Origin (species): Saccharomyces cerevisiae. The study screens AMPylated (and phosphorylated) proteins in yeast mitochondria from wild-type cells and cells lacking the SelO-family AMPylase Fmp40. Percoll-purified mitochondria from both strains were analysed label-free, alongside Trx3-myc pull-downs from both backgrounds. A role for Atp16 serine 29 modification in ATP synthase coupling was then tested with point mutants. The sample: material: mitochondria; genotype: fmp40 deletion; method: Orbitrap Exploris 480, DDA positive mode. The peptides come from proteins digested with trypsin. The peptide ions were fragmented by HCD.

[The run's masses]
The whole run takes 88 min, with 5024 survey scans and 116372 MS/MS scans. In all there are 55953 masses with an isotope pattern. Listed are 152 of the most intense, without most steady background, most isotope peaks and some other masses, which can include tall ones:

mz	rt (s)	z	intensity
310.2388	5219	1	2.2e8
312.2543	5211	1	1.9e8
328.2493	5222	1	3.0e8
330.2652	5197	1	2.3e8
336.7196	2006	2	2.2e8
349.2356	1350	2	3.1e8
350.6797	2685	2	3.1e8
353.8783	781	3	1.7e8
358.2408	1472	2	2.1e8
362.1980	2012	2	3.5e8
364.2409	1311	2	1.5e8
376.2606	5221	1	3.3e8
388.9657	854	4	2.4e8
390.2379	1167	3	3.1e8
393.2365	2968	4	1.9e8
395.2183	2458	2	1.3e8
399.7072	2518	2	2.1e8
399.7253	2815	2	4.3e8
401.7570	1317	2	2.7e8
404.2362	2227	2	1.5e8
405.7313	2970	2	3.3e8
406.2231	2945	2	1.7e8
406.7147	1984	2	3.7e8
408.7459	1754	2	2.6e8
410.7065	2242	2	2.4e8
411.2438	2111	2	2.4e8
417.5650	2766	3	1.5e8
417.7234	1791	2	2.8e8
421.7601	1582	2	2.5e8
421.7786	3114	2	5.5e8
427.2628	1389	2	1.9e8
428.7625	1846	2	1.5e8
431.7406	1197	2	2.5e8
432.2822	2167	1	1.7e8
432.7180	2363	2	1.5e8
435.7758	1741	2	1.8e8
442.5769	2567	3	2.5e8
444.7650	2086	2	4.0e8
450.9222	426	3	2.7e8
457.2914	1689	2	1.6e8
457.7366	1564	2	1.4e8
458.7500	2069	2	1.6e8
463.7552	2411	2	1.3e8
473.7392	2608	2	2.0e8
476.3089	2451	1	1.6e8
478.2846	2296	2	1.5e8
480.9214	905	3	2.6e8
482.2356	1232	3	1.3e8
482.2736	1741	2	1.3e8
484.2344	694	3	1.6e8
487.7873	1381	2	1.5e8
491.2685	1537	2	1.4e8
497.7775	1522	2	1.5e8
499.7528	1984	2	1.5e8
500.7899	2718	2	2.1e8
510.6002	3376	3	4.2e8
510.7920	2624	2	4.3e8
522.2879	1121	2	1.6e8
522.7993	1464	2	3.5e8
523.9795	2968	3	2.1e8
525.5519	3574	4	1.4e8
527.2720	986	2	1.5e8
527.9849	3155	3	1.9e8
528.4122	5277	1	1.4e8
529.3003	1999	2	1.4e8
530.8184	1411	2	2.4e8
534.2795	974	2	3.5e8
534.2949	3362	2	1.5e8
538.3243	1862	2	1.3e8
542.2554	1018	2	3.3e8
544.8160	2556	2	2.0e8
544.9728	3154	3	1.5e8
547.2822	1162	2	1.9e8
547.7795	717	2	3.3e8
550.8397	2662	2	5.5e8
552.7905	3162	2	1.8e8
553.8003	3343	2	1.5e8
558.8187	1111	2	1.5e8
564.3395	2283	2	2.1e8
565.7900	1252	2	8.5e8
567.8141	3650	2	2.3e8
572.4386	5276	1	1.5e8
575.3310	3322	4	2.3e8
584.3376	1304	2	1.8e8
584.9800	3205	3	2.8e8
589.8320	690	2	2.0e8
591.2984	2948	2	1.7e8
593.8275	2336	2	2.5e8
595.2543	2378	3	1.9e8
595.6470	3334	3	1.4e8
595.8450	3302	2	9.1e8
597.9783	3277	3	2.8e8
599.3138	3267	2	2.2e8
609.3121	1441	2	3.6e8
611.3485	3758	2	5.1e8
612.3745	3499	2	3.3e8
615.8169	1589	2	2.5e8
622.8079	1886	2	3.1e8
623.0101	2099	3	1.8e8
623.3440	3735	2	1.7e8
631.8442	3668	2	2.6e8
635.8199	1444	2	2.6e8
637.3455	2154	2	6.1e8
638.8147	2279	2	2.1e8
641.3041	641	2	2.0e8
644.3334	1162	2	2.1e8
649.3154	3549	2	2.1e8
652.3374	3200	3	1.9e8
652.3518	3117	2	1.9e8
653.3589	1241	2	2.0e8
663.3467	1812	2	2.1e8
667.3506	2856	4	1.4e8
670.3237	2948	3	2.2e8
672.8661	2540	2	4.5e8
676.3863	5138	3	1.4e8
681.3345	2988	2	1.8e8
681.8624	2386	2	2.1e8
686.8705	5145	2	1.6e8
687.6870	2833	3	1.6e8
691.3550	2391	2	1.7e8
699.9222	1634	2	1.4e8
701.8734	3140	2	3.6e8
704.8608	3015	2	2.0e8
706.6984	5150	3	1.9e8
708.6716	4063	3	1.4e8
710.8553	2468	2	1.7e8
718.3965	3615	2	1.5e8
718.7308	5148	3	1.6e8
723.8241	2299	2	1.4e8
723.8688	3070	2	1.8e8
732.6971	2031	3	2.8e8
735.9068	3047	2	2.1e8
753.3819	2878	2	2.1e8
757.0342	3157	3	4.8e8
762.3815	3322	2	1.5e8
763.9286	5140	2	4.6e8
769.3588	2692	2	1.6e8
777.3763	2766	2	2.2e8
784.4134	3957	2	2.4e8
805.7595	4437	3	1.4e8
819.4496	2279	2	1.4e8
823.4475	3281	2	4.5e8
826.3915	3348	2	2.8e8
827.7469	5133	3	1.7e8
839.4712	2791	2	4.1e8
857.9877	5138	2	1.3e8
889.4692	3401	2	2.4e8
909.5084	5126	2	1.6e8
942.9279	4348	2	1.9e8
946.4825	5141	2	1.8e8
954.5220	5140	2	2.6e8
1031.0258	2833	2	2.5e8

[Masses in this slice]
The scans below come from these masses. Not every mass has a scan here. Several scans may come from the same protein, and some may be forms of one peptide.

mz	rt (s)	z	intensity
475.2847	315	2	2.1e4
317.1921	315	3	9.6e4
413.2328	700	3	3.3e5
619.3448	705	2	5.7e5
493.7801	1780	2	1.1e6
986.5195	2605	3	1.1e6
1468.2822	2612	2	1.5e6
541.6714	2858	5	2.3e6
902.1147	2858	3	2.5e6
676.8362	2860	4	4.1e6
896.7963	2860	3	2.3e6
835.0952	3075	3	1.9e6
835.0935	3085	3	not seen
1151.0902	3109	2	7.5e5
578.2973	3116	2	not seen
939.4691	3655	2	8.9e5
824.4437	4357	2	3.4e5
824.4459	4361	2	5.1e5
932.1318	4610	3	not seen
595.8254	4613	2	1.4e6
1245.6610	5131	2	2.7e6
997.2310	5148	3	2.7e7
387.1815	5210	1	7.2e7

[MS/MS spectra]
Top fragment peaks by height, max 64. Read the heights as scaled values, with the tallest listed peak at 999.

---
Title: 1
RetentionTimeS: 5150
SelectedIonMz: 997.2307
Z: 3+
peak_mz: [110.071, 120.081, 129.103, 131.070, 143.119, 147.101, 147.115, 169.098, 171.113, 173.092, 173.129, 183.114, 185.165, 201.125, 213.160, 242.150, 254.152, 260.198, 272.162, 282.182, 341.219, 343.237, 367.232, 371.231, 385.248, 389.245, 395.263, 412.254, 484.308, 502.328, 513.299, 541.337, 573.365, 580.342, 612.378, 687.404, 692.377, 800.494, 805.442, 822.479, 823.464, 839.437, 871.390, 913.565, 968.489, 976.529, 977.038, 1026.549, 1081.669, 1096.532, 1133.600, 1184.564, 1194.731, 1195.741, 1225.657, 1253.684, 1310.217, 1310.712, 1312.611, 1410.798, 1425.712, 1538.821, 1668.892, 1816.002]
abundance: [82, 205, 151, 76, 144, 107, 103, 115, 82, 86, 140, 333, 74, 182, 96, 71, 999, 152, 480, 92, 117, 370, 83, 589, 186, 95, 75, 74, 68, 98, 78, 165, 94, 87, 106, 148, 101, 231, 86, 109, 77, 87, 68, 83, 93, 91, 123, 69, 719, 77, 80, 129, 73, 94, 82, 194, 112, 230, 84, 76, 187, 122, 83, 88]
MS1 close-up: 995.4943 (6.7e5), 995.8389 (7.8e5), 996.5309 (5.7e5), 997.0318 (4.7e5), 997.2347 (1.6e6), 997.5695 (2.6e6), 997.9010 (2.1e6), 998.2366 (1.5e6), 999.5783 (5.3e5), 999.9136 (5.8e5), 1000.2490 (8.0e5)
Candidate: VTAVIGAIVDVHFEQSELPAILNALEIK
Confidence in the match: 99%
Alternatives: none
Assignments: 110.071 [imm. H] | 120.081 [imm. F] | 129.103 [y1-H2O] | 143.119 [AV-CO internal] | 147.115 [y1] | 169.098 [PA internal] | 171.113 [AV internal] | 173.092 [TA internal] | 173.129 [a2] | 183.114 [b2-H2O] | 185.165 [VI-CO internal] | 201.125 [b2] | 213.160 [VI internal] | 242.150 [IGA internal] | 254.152 [b3-H2O] | 260.198 [y2] | 272.162 [b3] | 282.182 [LPA internal] | 341.219 [ILN internal] | 343.237 [a4] | 371.231 [b4] | 385.248 [TAVI internal] | 389.245 [y3] | 412.254 [AILN internal] | 484.308 [b5] | 502.328 [y4] | 541.337 [b6] | 573.365 [y5] | 612.378 [b7] | 687.404 [y6] | 800.494 [y7] | 913.565 [y8] | 976.529 [y17 2+] | 977.038 [y17 2+ isotope] | 1081.669 [y10] | 1194.731 [y11] | 1195.741 [y11 isotope] | 1253.684 [y23 2+] | 1310.217 [y24 2+] | 1310.712 [y24 2+ isotope] | 1410.798 [y13]

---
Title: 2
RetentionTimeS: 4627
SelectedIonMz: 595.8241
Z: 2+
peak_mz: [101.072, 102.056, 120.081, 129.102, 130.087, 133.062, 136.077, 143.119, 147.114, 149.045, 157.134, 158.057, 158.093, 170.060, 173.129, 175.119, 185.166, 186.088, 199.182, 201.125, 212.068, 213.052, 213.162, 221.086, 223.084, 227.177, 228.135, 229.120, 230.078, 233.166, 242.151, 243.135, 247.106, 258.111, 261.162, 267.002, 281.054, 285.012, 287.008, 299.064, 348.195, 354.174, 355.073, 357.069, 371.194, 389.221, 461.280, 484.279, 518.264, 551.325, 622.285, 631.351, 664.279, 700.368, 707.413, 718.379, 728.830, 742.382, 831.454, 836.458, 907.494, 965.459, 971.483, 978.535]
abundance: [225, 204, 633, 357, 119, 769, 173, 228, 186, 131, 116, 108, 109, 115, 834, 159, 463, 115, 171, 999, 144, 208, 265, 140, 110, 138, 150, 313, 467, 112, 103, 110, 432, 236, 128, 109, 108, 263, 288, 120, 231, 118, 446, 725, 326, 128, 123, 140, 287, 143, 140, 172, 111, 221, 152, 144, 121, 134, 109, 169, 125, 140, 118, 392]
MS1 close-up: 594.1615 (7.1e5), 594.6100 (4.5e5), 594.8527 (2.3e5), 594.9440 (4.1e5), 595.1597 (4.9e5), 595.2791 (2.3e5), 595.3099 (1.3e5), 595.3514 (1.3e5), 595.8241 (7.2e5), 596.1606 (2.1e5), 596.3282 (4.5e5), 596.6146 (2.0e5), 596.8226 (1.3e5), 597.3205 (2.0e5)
Candidate: TVFIQELINN
Confidence in the match: 99%
Alternatives: none
Assignments: 101.072 [imm. Q] | 102.056 [imm. E] | 120.081 [imm. F] | 133.062 [y1] | 173.129 [a2] | 201.125 [b2] | 230.078 [y2-NH3] | 247.106 [y2] | 348.195 [b3] | 371.194 [IQE internal] | 389.221 [FIQ internal] | 461.280 [b4] | 484.279 [IQEL internal] | 518.264 [FIQE internal] | 700.368 [b6-H2O] | 718.379 [b6] | 831.454 [b7]

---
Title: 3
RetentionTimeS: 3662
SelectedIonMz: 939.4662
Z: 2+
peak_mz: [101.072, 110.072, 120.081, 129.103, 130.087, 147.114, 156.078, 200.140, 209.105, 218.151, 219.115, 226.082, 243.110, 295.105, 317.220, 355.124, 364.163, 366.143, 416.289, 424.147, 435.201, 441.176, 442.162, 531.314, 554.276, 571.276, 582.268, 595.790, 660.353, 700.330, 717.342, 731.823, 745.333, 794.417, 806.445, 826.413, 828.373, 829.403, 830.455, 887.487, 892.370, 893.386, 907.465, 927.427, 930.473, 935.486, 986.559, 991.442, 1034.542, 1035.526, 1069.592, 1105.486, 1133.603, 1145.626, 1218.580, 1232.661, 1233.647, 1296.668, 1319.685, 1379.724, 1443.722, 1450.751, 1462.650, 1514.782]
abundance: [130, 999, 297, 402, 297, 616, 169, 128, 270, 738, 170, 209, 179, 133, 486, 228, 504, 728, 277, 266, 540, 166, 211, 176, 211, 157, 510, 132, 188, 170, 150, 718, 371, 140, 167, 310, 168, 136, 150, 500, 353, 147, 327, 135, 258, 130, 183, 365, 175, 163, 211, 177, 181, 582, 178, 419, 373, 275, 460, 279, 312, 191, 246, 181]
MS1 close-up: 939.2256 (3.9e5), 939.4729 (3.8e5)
Candidate: PEHAFYM[Oxidation]VGGIEDVVAK
Confidence in the match: 99%
Alternatives: none
Assignments: 110.072 [imm. H] | 120.081 [imm. F] | 129.103 [y1-H2O] | 130.087 [y1-NH3] | 147.114 [y1] | 200.140 [y2-H2O] | 209.105 [HA internal] | 218.151 [y2] | 219.115 [AF internal] | 317.220 [y3] | 364.163 [b3] | 416.289 [y4] | 435.201 [b4] | 531.314 [y5] | 554.276 [a5] | 582.268 [b5] | 660.353 [y6] | 717.342 [a6] | 731.823 [b13 2+] | 745.333 [b6] | 794.417 [y15-CH4SO 2+] | 826.413 [y15 2+] | 828.373 [b7-CH4SO] | 830.455 [y8] | 887.487 [y9] | 892.370 [b7] | 907.465 [precursor-CH4SO 2+] | 986.559 [y10] | 991.442 [b8] | 1069.592 [y11-CH4SO] | 1105.486 [b10] | 1133.603 [y11] | 1218.580 [b11] | 1232.661 [y12-CH4SO] | 1296.668 [y12] | 1379.724 [y13-CH4SO] | 1443.722 [y13] | 1462.650 [b13] | 1514.782 [y14]

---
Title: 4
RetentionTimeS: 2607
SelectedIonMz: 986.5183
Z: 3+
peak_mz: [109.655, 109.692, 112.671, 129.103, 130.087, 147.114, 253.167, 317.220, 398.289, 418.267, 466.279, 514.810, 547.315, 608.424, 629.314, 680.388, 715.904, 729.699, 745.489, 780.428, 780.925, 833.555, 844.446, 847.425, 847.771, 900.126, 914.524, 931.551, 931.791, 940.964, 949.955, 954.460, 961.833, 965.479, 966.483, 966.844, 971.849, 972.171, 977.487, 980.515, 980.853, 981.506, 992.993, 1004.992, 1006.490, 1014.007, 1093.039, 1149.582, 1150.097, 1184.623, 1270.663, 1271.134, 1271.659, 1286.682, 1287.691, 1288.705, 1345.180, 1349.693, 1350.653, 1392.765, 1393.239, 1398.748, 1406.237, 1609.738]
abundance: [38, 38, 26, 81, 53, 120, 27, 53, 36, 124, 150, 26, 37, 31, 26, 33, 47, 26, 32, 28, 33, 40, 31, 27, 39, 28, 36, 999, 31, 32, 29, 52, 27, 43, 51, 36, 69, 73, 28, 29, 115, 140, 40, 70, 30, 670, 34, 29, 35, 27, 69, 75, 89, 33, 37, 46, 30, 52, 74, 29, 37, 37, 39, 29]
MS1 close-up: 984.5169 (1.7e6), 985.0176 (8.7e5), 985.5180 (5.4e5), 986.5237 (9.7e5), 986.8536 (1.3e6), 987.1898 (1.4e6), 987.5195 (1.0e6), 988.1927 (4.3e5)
Candidate: LRKPIHADPPSFAEQSTSAEILETGIK with a sodium ion in place of a proton (+21.982 Da); the site is not settled
Confidence in the match: 90%
Alternatives: none
Assignments: 129.103 [y1-H2O] | 130.087 [y1-NH3] | 147.114 [y1] | 253.167 [b2-NH3] | 317.220 [y3] | 398.289 [b3] | 418.267 [y4] | 466.279 [b8 2+] | 514.810 [b9 2+] | 547.315 [y5] | 608.424 [b5] | 680.388 [b12 2+] | 715.904 [b13 2+] | 745.489 [b6] | 780.428 [b14 2+] | 780.925 [b14 2+ isotope] | 844.446 [b15 2+] | 914.524 [b8-NH3] | 931.551 [b8] | 965.479 [y18 2+] | 980.515 [precursor-H2O 3+] | 980.853 [precursor-NH3 3+] | 1004.992 [y19-H2O 2+] | 1014.007 [y19 2+] | 1093.039 [b20 2+] | 1149.582 [b21 2+] | 1270.663 [y12] | 1271.659 [y12 isotope] | 1349.693 [b25 2+] | 1406.237 [b26 2+]

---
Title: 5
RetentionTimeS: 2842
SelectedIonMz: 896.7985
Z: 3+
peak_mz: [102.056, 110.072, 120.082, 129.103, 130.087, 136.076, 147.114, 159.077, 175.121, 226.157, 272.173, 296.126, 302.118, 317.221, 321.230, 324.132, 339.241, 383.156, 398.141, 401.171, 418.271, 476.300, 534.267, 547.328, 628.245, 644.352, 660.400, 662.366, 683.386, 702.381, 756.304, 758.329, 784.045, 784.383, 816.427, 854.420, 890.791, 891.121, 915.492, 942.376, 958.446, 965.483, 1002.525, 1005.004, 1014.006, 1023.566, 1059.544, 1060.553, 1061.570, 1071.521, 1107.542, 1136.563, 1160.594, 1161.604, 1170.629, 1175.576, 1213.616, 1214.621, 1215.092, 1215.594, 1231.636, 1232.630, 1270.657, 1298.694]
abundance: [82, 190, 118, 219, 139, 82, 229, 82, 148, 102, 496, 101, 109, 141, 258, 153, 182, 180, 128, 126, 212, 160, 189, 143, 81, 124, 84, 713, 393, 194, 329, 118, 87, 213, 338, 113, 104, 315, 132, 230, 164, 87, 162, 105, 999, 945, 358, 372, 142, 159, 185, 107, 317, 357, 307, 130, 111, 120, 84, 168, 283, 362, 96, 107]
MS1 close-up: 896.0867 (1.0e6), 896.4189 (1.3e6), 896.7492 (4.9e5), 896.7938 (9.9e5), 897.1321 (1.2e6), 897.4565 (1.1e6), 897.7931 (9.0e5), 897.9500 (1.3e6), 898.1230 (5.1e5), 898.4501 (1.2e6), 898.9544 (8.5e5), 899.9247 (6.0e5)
Relative to scan 4, this peptide measures about 269.16 Da lighter. Recurring here: that scan's y1, y3, y4, y18 2+ and y19 2+. Shifted by that mass, divided by the ion's charge: scan 4's b20 2+ to 958.446 (b18 2+ here), b25 2+ to 1215.092 (b23 2+ here).
Candidate: KPIHADPPSFAEQSTSAEILETGIK + a sodium ion in place of a proton (+21.982 Da) (site open)
Confidence in the match: 90%
Alternatives: none
Assignments: 102.056 [imm. E] | 110.072 [imm. H] | 120.082 [imm. F] | 129.103 [y1-H2O] | 130.087 [y1-NH3] | 147.114 [y1] | 159.077 [SA internal] | 226.157 [b2] | 317.221 [y3] | 321.230 [b3-H2O] | 324.132 [HAD internal] | 339.241 [b3] | 418.271 [y4] | 476.300 [b4] | 534.267 [PIHAD internal] | 644.352 [b6-H2O] | 660.400 [y6] | 662.366 [b6] | 784.045 [y22 3+] | 784.383 [y22 3+ isotope] | 890.791 [precursor-H2O 3+] | 891.121 [precursor-NH3 3+] | 958.446 [b18 2+] | 965.483 [y18 2+] | 1005.004 [y19-H2O 2+] | 1014.006 [y19 2+] | 1071.521 [b20 2+] | 1161.604 [b11] | 1175.576 [y22 2+] | 1215.092 [b23 2+] | 1215.594 [b23 2+ isotope] | 1231.636 [y12-NH3] | 1232.630 [y12-NH3 isotope]

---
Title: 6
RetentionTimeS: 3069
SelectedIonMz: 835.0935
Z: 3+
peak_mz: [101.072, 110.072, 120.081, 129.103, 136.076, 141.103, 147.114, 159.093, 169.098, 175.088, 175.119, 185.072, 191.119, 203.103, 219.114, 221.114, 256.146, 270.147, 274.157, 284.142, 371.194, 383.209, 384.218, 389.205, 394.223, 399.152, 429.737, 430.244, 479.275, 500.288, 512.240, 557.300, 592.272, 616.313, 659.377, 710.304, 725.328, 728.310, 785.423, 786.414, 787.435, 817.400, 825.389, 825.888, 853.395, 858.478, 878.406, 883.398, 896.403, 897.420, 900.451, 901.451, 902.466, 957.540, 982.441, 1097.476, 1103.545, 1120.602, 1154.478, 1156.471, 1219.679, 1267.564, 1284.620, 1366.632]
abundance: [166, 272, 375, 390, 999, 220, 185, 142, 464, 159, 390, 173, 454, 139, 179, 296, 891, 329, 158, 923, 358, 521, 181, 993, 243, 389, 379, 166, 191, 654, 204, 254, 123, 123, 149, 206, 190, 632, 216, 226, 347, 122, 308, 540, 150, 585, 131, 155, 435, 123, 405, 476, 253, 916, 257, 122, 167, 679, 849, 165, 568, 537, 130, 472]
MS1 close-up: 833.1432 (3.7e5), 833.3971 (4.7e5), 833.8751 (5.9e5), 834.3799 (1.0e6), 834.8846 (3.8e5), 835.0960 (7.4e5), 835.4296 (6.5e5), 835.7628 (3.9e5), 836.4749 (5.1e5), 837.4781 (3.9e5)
Candidate: KGSVTSVQAVYVPADDLTDPAPATT
Confidence in the match: 90%
Alternatives: none
Assignments: 101.072 [imm. Q] | 136.076 [imm. Y] | 169.098 [b2-NH3] | 203.103 [y2-H2O] | 221.114 [y2] | 270.147 [PAT internal] | 371.194 [y4-H2O] | 389.205 [y4] | 394.223 [b8 2+] | 399.152 [PADD internal] | 429.737 [b9 2+] | 479.275 [b10 2+] | 512.240 [PADDL internal] | 557.300 [y6] | 659.377 [b7] | 787.435 [b8] | 858.478 [b9] | 957.540 [b10] | 1120.602 [b11] | 1219.679 [b12] | 1284.620 [y13]

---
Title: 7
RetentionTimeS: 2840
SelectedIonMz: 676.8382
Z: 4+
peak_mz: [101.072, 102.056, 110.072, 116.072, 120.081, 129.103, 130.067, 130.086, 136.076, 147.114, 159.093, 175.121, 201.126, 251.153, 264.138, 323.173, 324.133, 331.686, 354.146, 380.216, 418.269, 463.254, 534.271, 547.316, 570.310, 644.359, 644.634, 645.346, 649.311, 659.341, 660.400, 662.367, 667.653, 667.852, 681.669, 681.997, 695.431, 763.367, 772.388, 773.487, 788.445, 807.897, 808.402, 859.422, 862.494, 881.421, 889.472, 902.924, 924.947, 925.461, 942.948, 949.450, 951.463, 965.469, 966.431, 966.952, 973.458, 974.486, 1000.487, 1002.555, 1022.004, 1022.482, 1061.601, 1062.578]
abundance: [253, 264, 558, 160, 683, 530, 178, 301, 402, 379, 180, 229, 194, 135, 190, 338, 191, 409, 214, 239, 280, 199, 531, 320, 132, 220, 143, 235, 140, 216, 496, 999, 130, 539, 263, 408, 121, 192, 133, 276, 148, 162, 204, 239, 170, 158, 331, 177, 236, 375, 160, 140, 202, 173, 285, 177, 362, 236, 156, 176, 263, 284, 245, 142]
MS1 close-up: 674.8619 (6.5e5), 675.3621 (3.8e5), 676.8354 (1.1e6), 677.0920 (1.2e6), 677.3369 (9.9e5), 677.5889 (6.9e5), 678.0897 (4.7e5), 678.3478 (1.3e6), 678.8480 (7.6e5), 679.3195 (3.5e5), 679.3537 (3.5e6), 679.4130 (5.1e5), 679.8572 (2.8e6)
Candidate: KPIHADPPSFAEQSTSAEILETGIK and a potassium ion in place of a proton (+37.956 Da), position not fixed by the fragments
Confidence in the match: 40%
Alternatives: none of these (prob. 60%)
Assignments: 101.072 [imm. Q] | 102.056 [imm. E] | 110.072 [imm. H] | 120.081 [imm. F] | 129.103 [y1-H2O] | 130.086 [y1-NH3] | 147.114 [y1] | 201.126 [y4-NH3 2+] | 251.153 [IH internal] | 323.173 [b6-NH3 2+] | 324.133 [HAD internal] | 331.686 [b6 2+] | 380.216 [b7 2+] | 418.269 [y4] | 463.254 [b9-H2O 2+] | 534.271 [PIHAD internal] | 547.316 [y5] | 644.359 [b6-H2O] | 644.634 [b18 3+] | 645.346 [b6-NH3] | 660.400 [y6] | 662.367 [b6] | 763.367 [y14-H2O 2+] | 772.388 [y14 2+] | 773.487 [y7] | 807.897 [y15 2+] | 808.402 [y15 2+ isotope] | 859.422 [y24 3+] | 881.421 [y16 2+] | 924.947 [y17 2+] | 966.431 [b18 2+] | 973.458 [y18 2+] | 1022.004 [y19 2+]

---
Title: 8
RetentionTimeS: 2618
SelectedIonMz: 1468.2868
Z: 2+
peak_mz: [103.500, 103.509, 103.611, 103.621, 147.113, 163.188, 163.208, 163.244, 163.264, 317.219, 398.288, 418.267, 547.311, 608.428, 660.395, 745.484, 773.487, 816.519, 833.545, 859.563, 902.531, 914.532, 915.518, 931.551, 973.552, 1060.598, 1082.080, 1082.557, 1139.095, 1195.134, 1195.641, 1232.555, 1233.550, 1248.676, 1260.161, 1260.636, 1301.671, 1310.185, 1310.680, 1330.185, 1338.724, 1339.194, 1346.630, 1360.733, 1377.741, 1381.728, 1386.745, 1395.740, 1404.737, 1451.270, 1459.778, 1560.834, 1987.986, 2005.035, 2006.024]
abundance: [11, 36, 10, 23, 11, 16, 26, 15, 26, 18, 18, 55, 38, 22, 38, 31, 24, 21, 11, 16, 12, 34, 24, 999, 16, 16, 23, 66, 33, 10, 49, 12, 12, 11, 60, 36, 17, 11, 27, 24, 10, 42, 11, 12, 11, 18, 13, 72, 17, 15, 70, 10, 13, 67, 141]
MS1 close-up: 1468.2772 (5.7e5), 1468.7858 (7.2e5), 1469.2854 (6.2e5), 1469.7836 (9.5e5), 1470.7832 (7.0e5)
Against scan 4, this peptide measures about 21.97 Da lighter. Recurring here: scan 4's b3, b5, b6, b8, y1, y3, y4 and y5. Moved by the same mass: scan 4's y12 to 1248.676.
Candidate: LRKPIHADPPSFAEQSTSAEILETGIK
Confidence in the match: 99%
Alternatives: none
Assignments: 147.113 [y1] | 317.219 [y3] | 398.288 [b3] | 418.267 [y4] | 547.311 [y5] | 608.428 [b5] | 660.395 [y6] | 745.484 [b6] | 773.487 [y7] | 816.519 [b7] | 902.531 [y8] | 914.532 [b8-NH3] | 931.551 [b8] | 973.552 [y9] | 1060.598 [y10] | 1195.134 [b22 2+] | 1248.676 [y12] | 1260.636 [y24-H2O 2+] | 1301.671 [b24-NH3 2+] | 1310.185 [b24 2+] | 1310.680 [b24 2+ isotope] | 1330.185 [b25-NH3 2+] | 1459.778 [precursor-NH3 2+] | 1987.986 [y19-NH3] | 2005.035 [y19] | 2006.024 [y19 isotope]

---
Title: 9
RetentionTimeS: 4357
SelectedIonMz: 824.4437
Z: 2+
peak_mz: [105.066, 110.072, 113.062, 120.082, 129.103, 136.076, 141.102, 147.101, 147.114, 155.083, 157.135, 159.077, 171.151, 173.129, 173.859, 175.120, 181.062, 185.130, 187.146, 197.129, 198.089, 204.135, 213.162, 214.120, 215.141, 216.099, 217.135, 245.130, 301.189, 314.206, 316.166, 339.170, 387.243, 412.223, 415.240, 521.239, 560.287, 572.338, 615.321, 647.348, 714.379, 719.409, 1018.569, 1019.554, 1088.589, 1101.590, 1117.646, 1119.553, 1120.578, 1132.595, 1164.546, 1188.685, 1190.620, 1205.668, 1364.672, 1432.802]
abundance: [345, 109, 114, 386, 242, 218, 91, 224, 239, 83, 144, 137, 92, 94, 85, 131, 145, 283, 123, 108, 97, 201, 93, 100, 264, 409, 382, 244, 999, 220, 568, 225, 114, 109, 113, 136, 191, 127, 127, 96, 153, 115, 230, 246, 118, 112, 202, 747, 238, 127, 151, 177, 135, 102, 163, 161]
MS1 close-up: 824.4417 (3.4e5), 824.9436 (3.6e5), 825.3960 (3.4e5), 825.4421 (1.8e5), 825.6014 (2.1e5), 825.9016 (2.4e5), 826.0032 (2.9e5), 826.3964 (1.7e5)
Candidate: SQPFAVAEVFTGIPGK
Confidence in the match: 99%
Alternatives: none
Assignments: 120.082 [imm. F] | 129.103 [y1-H2O] | 147.114 [y1] | 198.089 [b2-H2O] | 204.135 [y2] | 216.099 [b2] | 301.189 [y3] | 316.166 [PFA internal] | 572.338 [y6] | 615.321 [PFAVAE internal] | 719.409 [y7] | 1018.569 [y10] | 1117.646 [y11] | 1188.685 [y12] | 1432.802 [y14]

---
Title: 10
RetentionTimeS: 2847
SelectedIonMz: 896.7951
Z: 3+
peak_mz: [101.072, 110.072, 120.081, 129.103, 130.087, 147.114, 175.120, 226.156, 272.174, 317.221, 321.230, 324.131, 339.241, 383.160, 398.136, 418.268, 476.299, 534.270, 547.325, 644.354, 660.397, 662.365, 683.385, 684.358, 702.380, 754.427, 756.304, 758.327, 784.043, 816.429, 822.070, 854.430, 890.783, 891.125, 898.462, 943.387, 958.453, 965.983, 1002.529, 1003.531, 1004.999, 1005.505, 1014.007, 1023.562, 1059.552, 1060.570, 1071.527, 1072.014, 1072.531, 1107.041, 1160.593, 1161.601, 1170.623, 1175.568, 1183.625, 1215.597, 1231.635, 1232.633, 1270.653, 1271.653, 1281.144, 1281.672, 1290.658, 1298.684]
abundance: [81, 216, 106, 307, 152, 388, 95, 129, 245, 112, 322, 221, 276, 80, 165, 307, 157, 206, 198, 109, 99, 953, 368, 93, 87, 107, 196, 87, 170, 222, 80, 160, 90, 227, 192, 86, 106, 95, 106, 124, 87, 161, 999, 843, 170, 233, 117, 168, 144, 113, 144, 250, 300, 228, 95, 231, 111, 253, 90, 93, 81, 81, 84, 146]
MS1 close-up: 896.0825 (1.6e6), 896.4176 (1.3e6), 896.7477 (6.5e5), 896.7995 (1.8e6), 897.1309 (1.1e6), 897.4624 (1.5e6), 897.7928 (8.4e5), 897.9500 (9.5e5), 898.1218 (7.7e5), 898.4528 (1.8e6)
The same precursor as scan 5 and at about the same time. A modification may sit on another residue here, which would move the fragments between the two sites. The peaks in common include that scan's b20 2+, y1, y3, y4, y6, y19 2+, y22 2+ and y22 3+.
Candidate: KPIHADPPSFAEQSTSAEILETGIK with a sodium ion in place of a proton (+21.982 Da); the site is not settled
Confidence in the match: 90%
Alternatives: none
Assignments: 101.072 [imm. Q] | 110.072 [imm. H] | 120.081 [imm. F] | 129.103 [y1-H2O] | 130.087 [y1-NH3] | 147.114 [y1] | 226.156 [b2] | 317.221 [y3] | 321.230 [b3-H2O] | 324.131 [HAD internal] | 339.241 [b3] | 418.268 [y4] | 476.299 [b4] | 534.270 [PIHAD internal] | 644.354 [b6-H2O] | 660.397 [y6] | 662.365 [b6] | 784.043 [y22 3+] | 890.783 [precursor-H2O 3+] | 891.125 [precursor-NH3 3+] | 958.453 [b18 2+] | 1004.999 [y19-H2O 2+] | 1005.505 [y19-H2O 2+ isotope] | 1014.007 [y19 2+] | 1071.527 [b20 2+] | 1107.041 [y21 2+] | 1161.601 [b11] | 1175.568 [y22 2+] | 1183.625 [y11] | 1270.653 [y12] | 1271.653 [y12 isotope] | 1290.658 [b12]

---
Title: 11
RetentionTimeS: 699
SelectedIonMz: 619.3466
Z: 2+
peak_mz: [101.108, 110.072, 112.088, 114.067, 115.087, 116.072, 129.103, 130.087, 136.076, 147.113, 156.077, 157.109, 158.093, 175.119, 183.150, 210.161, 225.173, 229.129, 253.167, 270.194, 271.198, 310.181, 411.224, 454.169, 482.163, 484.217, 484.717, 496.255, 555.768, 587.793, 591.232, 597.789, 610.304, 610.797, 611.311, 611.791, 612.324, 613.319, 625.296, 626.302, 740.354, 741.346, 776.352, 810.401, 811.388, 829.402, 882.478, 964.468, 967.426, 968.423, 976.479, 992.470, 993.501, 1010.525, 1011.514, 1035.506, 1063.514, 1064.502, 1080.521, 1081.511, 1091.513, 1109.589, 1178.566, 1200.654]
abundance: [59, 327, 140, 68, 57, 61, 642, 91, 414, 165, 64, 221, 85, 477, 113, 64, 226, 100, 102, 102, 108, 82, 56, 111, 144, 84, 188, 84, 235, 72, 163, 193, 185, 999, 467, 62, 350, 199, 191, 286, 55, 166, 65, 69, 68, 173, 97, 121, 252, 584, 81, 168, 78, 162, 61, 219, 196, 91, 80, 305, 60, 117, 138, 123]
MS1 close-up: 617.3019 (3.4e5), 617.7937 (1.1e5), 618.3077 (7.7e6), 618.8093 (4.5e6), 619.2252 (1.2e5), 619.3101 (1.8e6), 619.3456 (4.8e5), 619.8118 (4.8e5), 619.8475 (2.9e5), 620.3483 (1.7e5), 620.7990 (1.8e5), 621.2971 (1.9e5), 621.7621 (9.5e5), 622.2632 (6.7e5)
Candidate: KVQETLQTYK
Confidence in the match: 85%
Alternatives: none of these (prob. 15%)
Assignments: 101.108 [a1] | 129.103 [y1-H2O] | 130.087 [y1-NH3] | 136.076 [imm. Y] | 147.113 [y1] | 210.161 [b2-H2O] | 310.181 [y2] | 411.224 [y3] | 993.501 [y8-NH3] | 1010.525 [y8] | 1109.589 [y9]

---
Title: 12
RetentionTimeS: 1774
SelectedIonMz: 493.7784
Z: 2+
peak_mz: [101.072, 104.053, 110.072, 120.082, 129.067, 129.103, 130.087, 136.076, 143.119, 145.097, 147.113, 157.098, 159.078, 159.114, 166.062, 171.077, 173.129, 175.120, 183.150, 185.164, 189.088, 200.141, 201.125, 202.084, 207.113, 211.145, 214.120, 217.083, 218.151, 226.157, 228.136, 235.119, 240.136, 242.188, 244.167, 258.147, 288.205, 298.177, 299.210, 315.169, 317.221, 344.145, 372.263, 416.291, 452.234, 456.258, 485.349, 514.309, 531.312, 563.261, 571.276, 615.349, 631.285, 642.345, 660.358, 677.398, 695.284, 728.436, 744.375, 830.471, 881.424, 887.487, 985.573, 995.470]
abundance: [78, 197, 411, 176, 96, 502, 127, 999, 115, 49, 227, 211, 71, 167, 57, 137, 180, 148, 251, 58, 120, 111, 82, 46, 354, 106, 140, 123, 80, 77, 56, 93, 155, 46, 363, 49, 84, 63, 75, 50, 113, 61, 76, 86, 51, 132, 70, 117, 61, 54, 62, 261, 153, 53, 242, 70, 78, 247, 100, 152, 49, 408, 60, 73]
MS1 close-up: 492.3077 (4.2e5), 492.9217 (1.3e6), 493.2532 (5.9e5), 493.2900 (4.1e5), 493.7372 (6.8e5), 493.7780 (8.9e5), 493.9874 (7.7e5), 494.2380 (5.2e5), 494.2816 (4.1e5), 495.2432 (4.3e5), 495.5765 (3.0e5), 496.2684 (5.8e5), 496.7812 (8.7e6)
Against scan 3, this peptide measures about 891.38 Da lighter. Shared peaks include that scan's y1, y2, y3, y4, y5, y6, y8 and y9. Moved by the same mass: that scan's b13 to 571.276 (b6 here).
Candidate: VGGIEDVVAK
Confidence in the match: 90%
Alternatives: none
Assignments: 129.103 [a2] | 130.087 [y1-NH3] | 147.113 [y1] | 157.098 [b2] | 200.141 [y2-H2O] | 201.125 [y2-NH3] | 214.120 [b3] | 218.151 [y2] | 228.136 [GGI internal] | 299.210 [y3-H2O] | 317.221 [y3] | 344.145 [EDV internal] | 416.291 [y4] | 531.312 [y5] | 571.276 [b6] | 642.345 [y6-H2O] | 660.358 [y6] | 830.471 [y8] | 887.487 [y9]

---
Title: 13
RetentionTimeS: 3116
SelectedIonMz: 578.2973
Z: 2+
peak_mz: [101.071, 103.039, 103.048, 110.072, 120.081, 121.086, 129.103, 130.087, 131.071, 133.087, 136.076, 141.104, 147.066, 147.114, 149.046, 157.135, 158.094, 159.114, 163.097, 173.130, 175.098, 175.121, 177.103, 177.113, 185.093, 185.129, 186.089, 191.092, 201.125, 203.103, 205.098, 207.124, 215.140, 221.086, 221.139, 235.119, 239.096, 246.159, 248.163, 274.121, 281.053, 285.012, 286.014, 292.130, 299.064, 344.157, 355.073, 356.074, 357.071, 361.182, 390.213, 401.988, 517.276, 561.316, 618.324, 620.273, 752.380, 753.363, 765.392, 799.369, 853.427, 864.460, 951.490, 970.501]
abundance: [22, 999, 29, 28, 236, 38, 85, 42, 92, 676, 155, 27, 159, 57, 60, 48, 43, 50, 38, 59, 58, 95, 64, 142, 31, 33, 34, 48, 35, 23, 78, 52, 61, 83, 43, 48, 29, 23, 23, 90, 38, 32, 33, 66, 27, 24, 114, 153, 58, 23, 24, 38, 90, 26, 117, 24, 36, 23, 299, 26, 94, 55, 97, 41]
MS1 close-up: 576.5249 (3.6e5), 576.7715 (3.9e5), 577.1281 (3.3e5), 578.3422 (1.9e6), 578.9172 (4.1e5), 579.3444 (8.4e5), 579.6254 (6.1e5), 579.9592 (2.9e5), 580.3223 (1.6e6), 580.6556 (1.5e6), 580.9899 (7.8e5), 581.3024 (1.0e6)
Candidate: GFSVFTGVGER
Confidence in the match: 99%
Alternatives: none
Assignments: 120.081 [imm. F] | 121.086 [imm. F isotope] | 158.094 [y1-NH3] | 175.121 [y1] | 177.103 [a2] | 205.098 [b2] | 274.121 [b3-H2O] | 292.130 [b3] | 344.157 [y3-NH3] | 361.182 [y3] | 517.276 [y5] | 618.324 [y6] | 765.392 [y7] | 864.460 [y8] | 951.490 [y9]

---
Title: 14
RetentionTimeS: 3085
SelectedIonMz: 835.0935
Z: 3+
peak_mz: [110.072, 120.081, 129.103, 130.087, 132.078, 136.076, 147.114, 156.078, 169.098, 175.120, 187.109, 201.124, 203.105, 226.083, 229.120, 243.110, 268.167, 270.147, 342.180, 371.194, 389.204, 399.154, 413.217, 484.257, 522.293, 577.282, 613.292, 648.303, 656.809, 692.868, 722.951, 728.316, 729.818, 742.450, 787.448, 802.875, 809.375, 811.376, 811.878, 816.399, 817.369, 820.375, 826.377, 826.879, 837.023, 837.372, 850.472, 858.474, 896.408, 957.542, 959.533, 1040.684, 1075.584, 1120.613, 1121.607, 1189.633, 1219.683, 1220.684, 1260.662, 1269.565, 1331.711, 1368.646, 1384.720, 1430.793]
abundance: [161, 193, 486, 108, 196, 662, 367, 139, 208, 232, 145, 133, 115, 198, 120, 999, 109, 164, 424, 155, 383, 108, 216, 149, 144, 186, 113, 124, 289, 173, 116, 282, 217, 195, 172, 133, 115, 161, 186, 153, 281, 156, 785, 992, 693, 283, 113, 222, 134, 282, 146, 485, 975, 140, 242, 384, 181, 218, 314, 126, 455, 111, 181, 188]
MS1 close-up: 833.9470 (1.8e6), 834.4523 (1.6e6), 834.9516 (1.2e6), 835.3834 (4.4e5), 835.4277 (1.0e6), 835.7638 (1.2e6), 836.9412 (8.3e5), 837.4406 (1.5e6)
Same precursor as scan 6 and at about the same time. Recurring here: that scan's b8, b9, b10, b11, b12 and y4.
Candidate: KGSVTSVQAVYVPADDLTDPAPATT
Confidence in the match: 60%
Alternatives: none of these (prob. 40%)
Assignments: 136.076 [imm. Y] | 169.098 [b2-NH3] | 203.105 [y2-H2O] | 371.194 [y4-H2O] | 389.204 [y4] | 787.448 [b8] | 858.474 [b9] | 957.542 [b10] | 1120.613 [b11] | 1219.683 [b12] | 1220.684 [b12 isotope]

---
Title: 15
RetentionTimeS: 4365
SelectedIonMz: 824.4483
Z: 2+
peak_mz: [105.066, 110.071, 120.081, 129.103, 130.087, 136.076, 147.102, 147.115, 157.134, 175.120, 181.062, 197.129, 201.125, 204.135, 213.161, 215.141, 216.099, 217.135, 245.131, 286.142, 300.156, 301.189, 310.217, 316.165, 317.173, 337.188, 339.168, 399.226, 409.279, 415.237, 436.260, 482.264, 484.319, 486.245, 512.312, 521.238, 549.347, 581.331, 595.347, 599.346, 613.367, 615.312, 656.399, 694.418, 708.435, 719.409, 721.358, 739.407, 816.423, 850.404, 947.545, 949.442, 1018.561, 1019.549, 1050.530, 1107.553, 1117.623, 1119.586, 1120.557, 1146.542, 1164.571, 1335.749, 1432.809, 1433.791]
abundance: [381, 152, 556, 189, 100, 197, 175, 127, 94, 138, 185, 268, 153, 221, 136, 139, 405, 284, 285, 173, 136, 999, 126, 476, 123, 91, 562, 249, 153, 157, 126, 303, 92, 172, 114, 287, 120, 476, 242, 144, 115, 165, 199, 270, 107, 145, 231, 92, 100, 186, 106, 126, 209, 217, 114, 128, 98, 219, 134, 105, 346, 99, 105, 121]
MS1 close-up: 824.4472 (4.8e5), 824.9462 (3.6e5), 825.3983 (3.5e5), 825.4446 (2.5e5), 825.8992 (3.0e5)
Same precursor as scan 9 and at about the same time. Recurring here: that scan's b2, y1, y2, y3, y7, y10, y11 and y14.
Candidate: SQPFAVAEVFTGIPGK
Confidence in the match: 99%
Alternatives: none
Assignments: 120.081 [imm. F] | 129.103 [y1-H2O] | 130.087 [y1-NH3] | 147.115 [y1] | 204.135 [y2] | 216.099 [b2] | 300.156 [VAE internal] | 301.189 [y3] | 316.165 [PFA internal] | 399.226 [VAEV internal] | 415.237 [PFAV internal] | 719.409 [y7] | 1018.561 [y10] | 1117.623 [y11] | 1335.749 [y13] | 1432.809 [y14]

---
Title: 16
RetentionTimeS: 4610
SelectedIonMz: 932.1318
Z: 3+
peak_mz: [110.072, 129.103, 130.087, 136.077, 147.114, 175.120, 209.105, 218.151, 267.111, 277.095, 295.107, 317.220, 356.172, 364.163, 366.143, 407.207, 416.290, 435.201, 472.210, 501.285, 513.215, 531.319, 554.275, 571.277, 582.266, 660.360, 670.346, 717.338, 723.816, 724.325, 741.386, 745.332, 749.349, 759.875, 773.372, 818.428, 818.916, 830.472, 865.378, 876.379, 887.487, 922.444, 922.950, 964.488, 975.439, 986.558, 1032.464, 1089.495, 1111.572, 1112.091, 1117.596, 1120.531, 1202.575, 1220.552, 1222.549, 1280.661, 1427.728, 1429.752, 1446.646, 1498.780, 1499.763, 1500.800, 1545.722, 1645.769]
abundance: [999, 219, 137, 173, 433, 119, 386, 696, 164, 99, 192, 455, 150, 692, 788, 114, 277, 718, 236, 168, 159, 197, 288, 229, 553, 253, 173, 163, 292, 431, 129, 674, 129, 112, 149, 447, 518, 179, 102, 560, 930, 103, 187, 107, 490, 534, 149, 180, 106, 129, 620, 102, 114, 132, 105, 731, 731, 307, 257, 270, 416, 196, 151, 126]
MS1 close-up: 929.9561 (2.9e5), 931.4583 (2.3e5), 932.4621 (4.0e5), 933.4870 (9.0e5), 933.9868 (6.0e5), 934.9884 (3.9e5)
Compared with scan 12, this peptide measures about 1807.83 Da heavier. Shared peaks include scan 12's y1, y2, y3, y4, y5, y6, y8 and y9.
Candidate: LEGKYDNIPEHAFYMVGGIEDVVAK
Confidence in the match: 99%
Alternatives: none
Assignments: 110.072 [imm. H] | 129.103 [y1-H2O] | 130.087 [y1-NH3] | 136.077 [imm. Y] | 147.114 [y1] | 209.105 [HA internal] | 218.151 [y2] | 267.111 [EH internal] | 317.220 [y3] | 356.172 [HAF internal] | 364.163 [PEH internal] | 416.290 [y4] | 435.201 [PEHA internal] | 531.319 [y5] | 571.277 [b10-H2O 2+] | 582.266 [PEHAF internal] | 660.360 [y6] | 745.332 [PEHAFY internal] | 818.428 [y15 2+] | 830.472 [y8] | 887.487 [y9] | 922.950 [y17-NH3 2+] | 986.558 [y10] | 1117.596 [y11] | 1280.661 [y12] | 1427.728 [y13] | 1498.780 [y14]

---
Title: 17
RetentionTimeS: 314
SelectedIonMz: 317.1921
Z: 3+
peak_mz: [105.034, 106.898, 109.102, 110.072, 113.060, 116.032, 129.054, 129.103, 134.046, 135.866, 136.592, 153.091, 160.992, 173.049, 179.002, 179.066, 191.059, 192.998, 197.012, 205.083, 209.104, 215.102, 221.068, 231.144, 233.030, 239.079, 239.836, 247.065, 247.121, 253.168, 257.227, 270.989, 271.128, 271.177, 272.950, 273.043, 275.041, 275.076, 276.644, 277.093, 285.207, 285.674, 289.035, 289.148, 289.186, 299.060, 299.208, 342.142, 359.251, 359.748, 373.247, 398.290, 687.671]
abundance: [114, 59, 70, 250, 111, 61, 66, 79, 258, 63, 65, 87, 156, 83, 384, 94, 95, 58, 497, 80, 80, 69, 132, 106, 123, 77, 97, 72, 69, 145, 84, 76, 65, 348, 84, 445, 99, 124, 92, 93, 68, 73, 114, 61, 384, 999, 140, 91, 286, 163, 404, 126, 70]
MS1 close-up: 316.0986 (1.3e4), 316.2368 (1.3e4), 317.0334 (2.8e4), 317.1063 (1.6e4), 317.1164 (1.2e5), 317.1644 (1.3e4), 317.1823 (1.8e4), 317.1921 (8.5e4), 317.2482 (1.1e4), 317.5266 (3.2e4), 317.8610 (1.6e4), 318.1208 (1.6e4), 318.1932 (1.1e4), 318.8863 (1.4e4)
Candidate: LRKPIHAD
Confidence in the match: 95%
Alternatives: none
Assignments: 110.072 [imm. H] | 134.046 [y1] | 205.083 [y2] | 253.168 [b2-NH3] | 276.644 [y5 2+] | 342.142 [y3] | 373.247 [b6 2+] | 398.290 [b3]

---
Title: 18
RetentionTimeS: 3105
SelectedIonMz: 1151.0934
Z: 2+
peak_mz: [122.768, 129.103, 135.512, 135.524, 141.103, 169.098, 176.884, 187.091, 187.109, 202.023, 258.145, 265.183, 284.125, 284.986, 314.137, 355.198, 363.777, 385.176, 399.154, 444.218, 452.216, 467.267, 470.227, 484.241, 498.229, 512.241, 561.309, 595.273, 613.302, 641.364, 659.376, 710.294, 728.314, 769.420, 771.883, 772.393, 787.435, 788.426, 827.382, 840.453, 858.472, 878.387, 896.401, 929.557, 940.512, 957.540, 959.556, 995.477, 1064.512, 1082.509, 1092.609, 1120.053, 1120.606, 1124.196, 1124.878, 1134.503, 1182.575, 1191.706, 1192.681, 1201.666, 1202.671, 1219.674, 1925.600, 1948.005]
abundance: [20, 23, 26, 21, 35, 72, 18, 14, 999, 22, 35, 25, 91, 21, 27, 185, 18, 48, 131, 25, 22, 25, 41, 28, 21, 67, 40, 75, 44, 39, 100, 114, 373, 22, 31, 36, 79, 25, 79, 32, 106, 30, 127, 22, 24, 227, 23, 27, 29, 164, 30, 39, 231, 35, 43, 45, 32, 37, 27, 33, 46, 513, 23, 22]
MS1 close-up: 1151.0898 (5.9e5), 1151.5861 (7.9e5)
Against scan 6, the neutral mass is about 202.09 Da lighter. The peaks in common include that scan's b7, b8, b9, b10, b11 and b12. Shifted by that mass: scan 6's y13 to 1082.509 (y11 here).
Candidate: KGSVTSVQAVYVPADDLTDPAPA
Confidence in the match: 90%
Alternatives: none
Assignments: 169.098 [b2-NH3] | 187.109 [y2] | 258.145 [y3] | 284.125 [PAD internal] | 314.137 [TDP internal] | 355.198 [y4] | 385.176 [TDPA internal] | 399.154 [PADD internal] | 452.216 [y5-H2O] | 470.227 [y5] | 512.241 [PADDL internal] | 641.364 [b7-H2O] | 659.376 [b7] | 769.420 [b8-H2O] | 787.435 [b8] | 858.472 [b9] | 896.401 [y9-H2O] | 940.512 [b10-NH3] | 957.540 [b10] | 1082.509 [y11] | 1092.609 [a11] | 1120.606 [b11] | 1201.666 [b12-H2O] | 1202.671 [b12-H2O isotope] | 1219.674 [b12]

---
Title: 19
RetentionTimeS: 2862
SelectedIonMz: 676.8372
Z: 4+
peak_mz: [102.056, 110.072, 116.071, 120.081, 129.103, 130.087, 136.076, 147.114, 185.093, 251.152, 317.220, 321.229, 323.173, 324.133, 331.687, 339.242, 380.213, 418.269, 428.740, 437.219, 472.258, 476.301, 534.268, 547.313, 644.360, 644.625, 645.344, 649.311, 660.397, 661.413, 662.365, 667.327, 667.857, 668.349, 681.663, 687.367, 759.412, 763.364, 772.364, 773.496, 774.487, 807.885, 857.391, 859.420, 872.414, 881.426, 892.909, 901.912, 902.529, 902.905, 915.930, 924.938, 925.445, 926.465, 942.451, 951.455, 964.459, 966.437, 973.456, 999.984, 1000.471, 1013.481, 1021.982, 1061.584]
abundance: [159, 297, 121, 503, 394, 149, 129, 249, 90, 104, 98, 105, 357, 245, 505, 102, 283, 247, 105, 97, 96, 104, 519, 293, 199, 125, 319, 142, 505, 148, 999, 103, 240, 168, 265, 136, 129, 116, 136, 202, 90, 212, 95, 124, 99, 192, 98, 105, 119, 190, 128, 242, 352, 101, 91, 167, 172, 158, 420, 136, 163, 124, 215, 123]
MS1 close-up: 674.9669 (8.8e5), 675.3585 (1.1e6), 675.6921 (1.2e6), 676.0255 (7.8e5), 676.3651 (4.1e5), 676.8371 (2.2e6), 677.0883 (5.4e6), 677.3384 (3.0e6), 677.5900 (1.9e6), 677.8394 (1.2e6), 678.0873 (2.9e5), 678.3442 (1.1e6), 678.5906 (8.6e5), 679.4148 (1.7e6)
Against scan 5, the neutral mass is about 15.95 Da heavier. The peaks in common include scan 5's b3, b4, b6, y1, y3, y4 and y6. Moved by the same mass, divided by the ion's charge: scan 5's b18 2+ to 966.437, y18 2+ to 973.456, y19 2+ to 1021.982.
Candidate: KPIHADPPSFAEQSTSAEILETGIK with a calcium ion in place of two protons (+37.947 Da) (unlocalised)
Confidence in the match: 90%
Alternatives: none
Assignments: 102.056 [imm. E] | 110.072 [imm. H] | 120.081 [imm. F] | 129.103 [y1-H2O] | 130.087 [y1-NH3] | 147.114 [y1] | 185.093 [PS internal] | 251.152 [IH internal] | 317.220 [y3] | 321.229 [b3-H2O] | 323.173 [b6-NH3 2+] | 324.133 [HAD internal] | 331.687 [b6 2+] | 339.242 [b3] | 380.213 [b7 2+] | 418.269 [y4] | 428.740 [b8 2+] | 437.219 [IHAD internal] | 472.258 [b9 2+] | 476.301 [b4] | 534.268 [PIHAD internal] | 547.313 [y5] | 644.360 [b6-H2O] | 644.625 [b18 3+] | 645.344 [b6-NH3] | 660.397 [y6] | 662.365 [b6] | 759.412 [b7] | 763.364 [y14-H2O 2+] | 772.364 [y14 2+] | 807.885 [y15 2+] | 857.391 [b16-H2O 2+] | 859.420 [y24 3+] | 872.414 [y16-H2O 2+] | 881.426 [y16 2+] | 892.909 [b17-H2O 2+] | 901.912 [b17 2+] | 902.529 [y8] | 915.930 [y17-H2O 2+] | 924.938 [y17 2+] | 925.445 [y17 2+ isotope] | 964.459 [y18-H2O 2+] | 966.437 [b18 2+] | 973.456 [y18 2+] | 1013.481 [y19-NH3 2+] | 1021.982 [y19 2+]

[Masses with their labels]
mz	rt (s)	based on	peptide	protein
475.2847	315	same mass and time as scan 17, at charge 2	LRKPIHAD	ATP2
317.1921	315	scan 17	LRKPIHAD	ATP2
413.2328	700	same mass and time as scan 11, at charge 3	KVQETLQTYK	ATP2
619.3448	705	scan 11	KVQETLQTYK	ATP2
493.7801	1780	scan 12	VGGIEDVVAK	ATP2
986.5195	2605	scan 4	LRKPIHADPPSFAEQSTSAEILETGIK with a sodium ion in place of a proton (+21.982 Da) (unlocalised)	ATP2
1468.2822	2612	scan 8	LRKPIHADPPSFAEQSTSAEILETGIK	ATP2
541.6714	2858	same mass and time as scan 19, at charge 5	KPIHADPPSFAEQSTSAEILETGIK with a calcium ion in place of two protons (+37.947 Da) (unlocalised)	ATP2
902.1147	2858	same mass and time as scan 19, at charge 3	KPIHADPPSFAEQSTSAEILETGIK, carrying a calcium ion in place of two protons (+37.947 Da) at an undetermined site	ATP2
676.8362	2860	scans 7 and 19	KPIHADPPSFAEQSTSAEILETGIK plus a calcium ion in place of two protons (+37.947 Da), site not determined	ATP2
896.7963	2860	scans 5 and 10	KPIHADPPSFAEQSTSAEILETGIK and a sodium ion in place of a proton (+21.982 Da), position not fixed by the fragments	ATP2
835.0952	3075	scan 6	KGSVTSVQAVYVPADDLTDPAPATT	ATP2
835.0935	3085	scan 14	KGSVTSVQAVYVPADDLTDPAPATT (uncertain)	ATP2, if the peptide is right
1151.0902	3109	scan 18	KGSVTSVQAVYVPADDLTDPAPA	ATP2
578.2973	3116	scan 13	GFSVFTGVGER	ATP2
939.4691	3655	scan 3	PEHAFYM[Oxidation]VGGIEDVVAK	ATP2
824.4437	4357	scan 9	SQPFAVAEVFTGIPGK	ATP2
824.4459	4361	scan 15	SQPFAVAEVFTGIPGK	ATP2
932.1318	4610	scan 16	LEGKYDNIPEHAFYMVGGIEDVVAK	ATP2
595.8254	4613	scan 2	TVFIQELINN	ATP2
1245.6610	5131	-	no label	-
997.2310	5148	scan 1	VTAVIGAIVDVHFEQSELPAILNALEIK	ATP2
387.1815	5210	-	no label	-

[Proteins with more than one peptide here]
- Scans 1, 2, 3, 4, 5, 6, 8, 9, 10, 11, 12, 13, 15, 16, 17, 18 and 19: 13 peptides of ATP synthase subunit beta, mitochondrial (ATP2, P00830). These scans cover residues 46-73, 146-172, 197-206, 213-223, 334-358, 406-415, 448-463 and 478-502 of its 511 residues. Scans 7 and 14 may belong here too.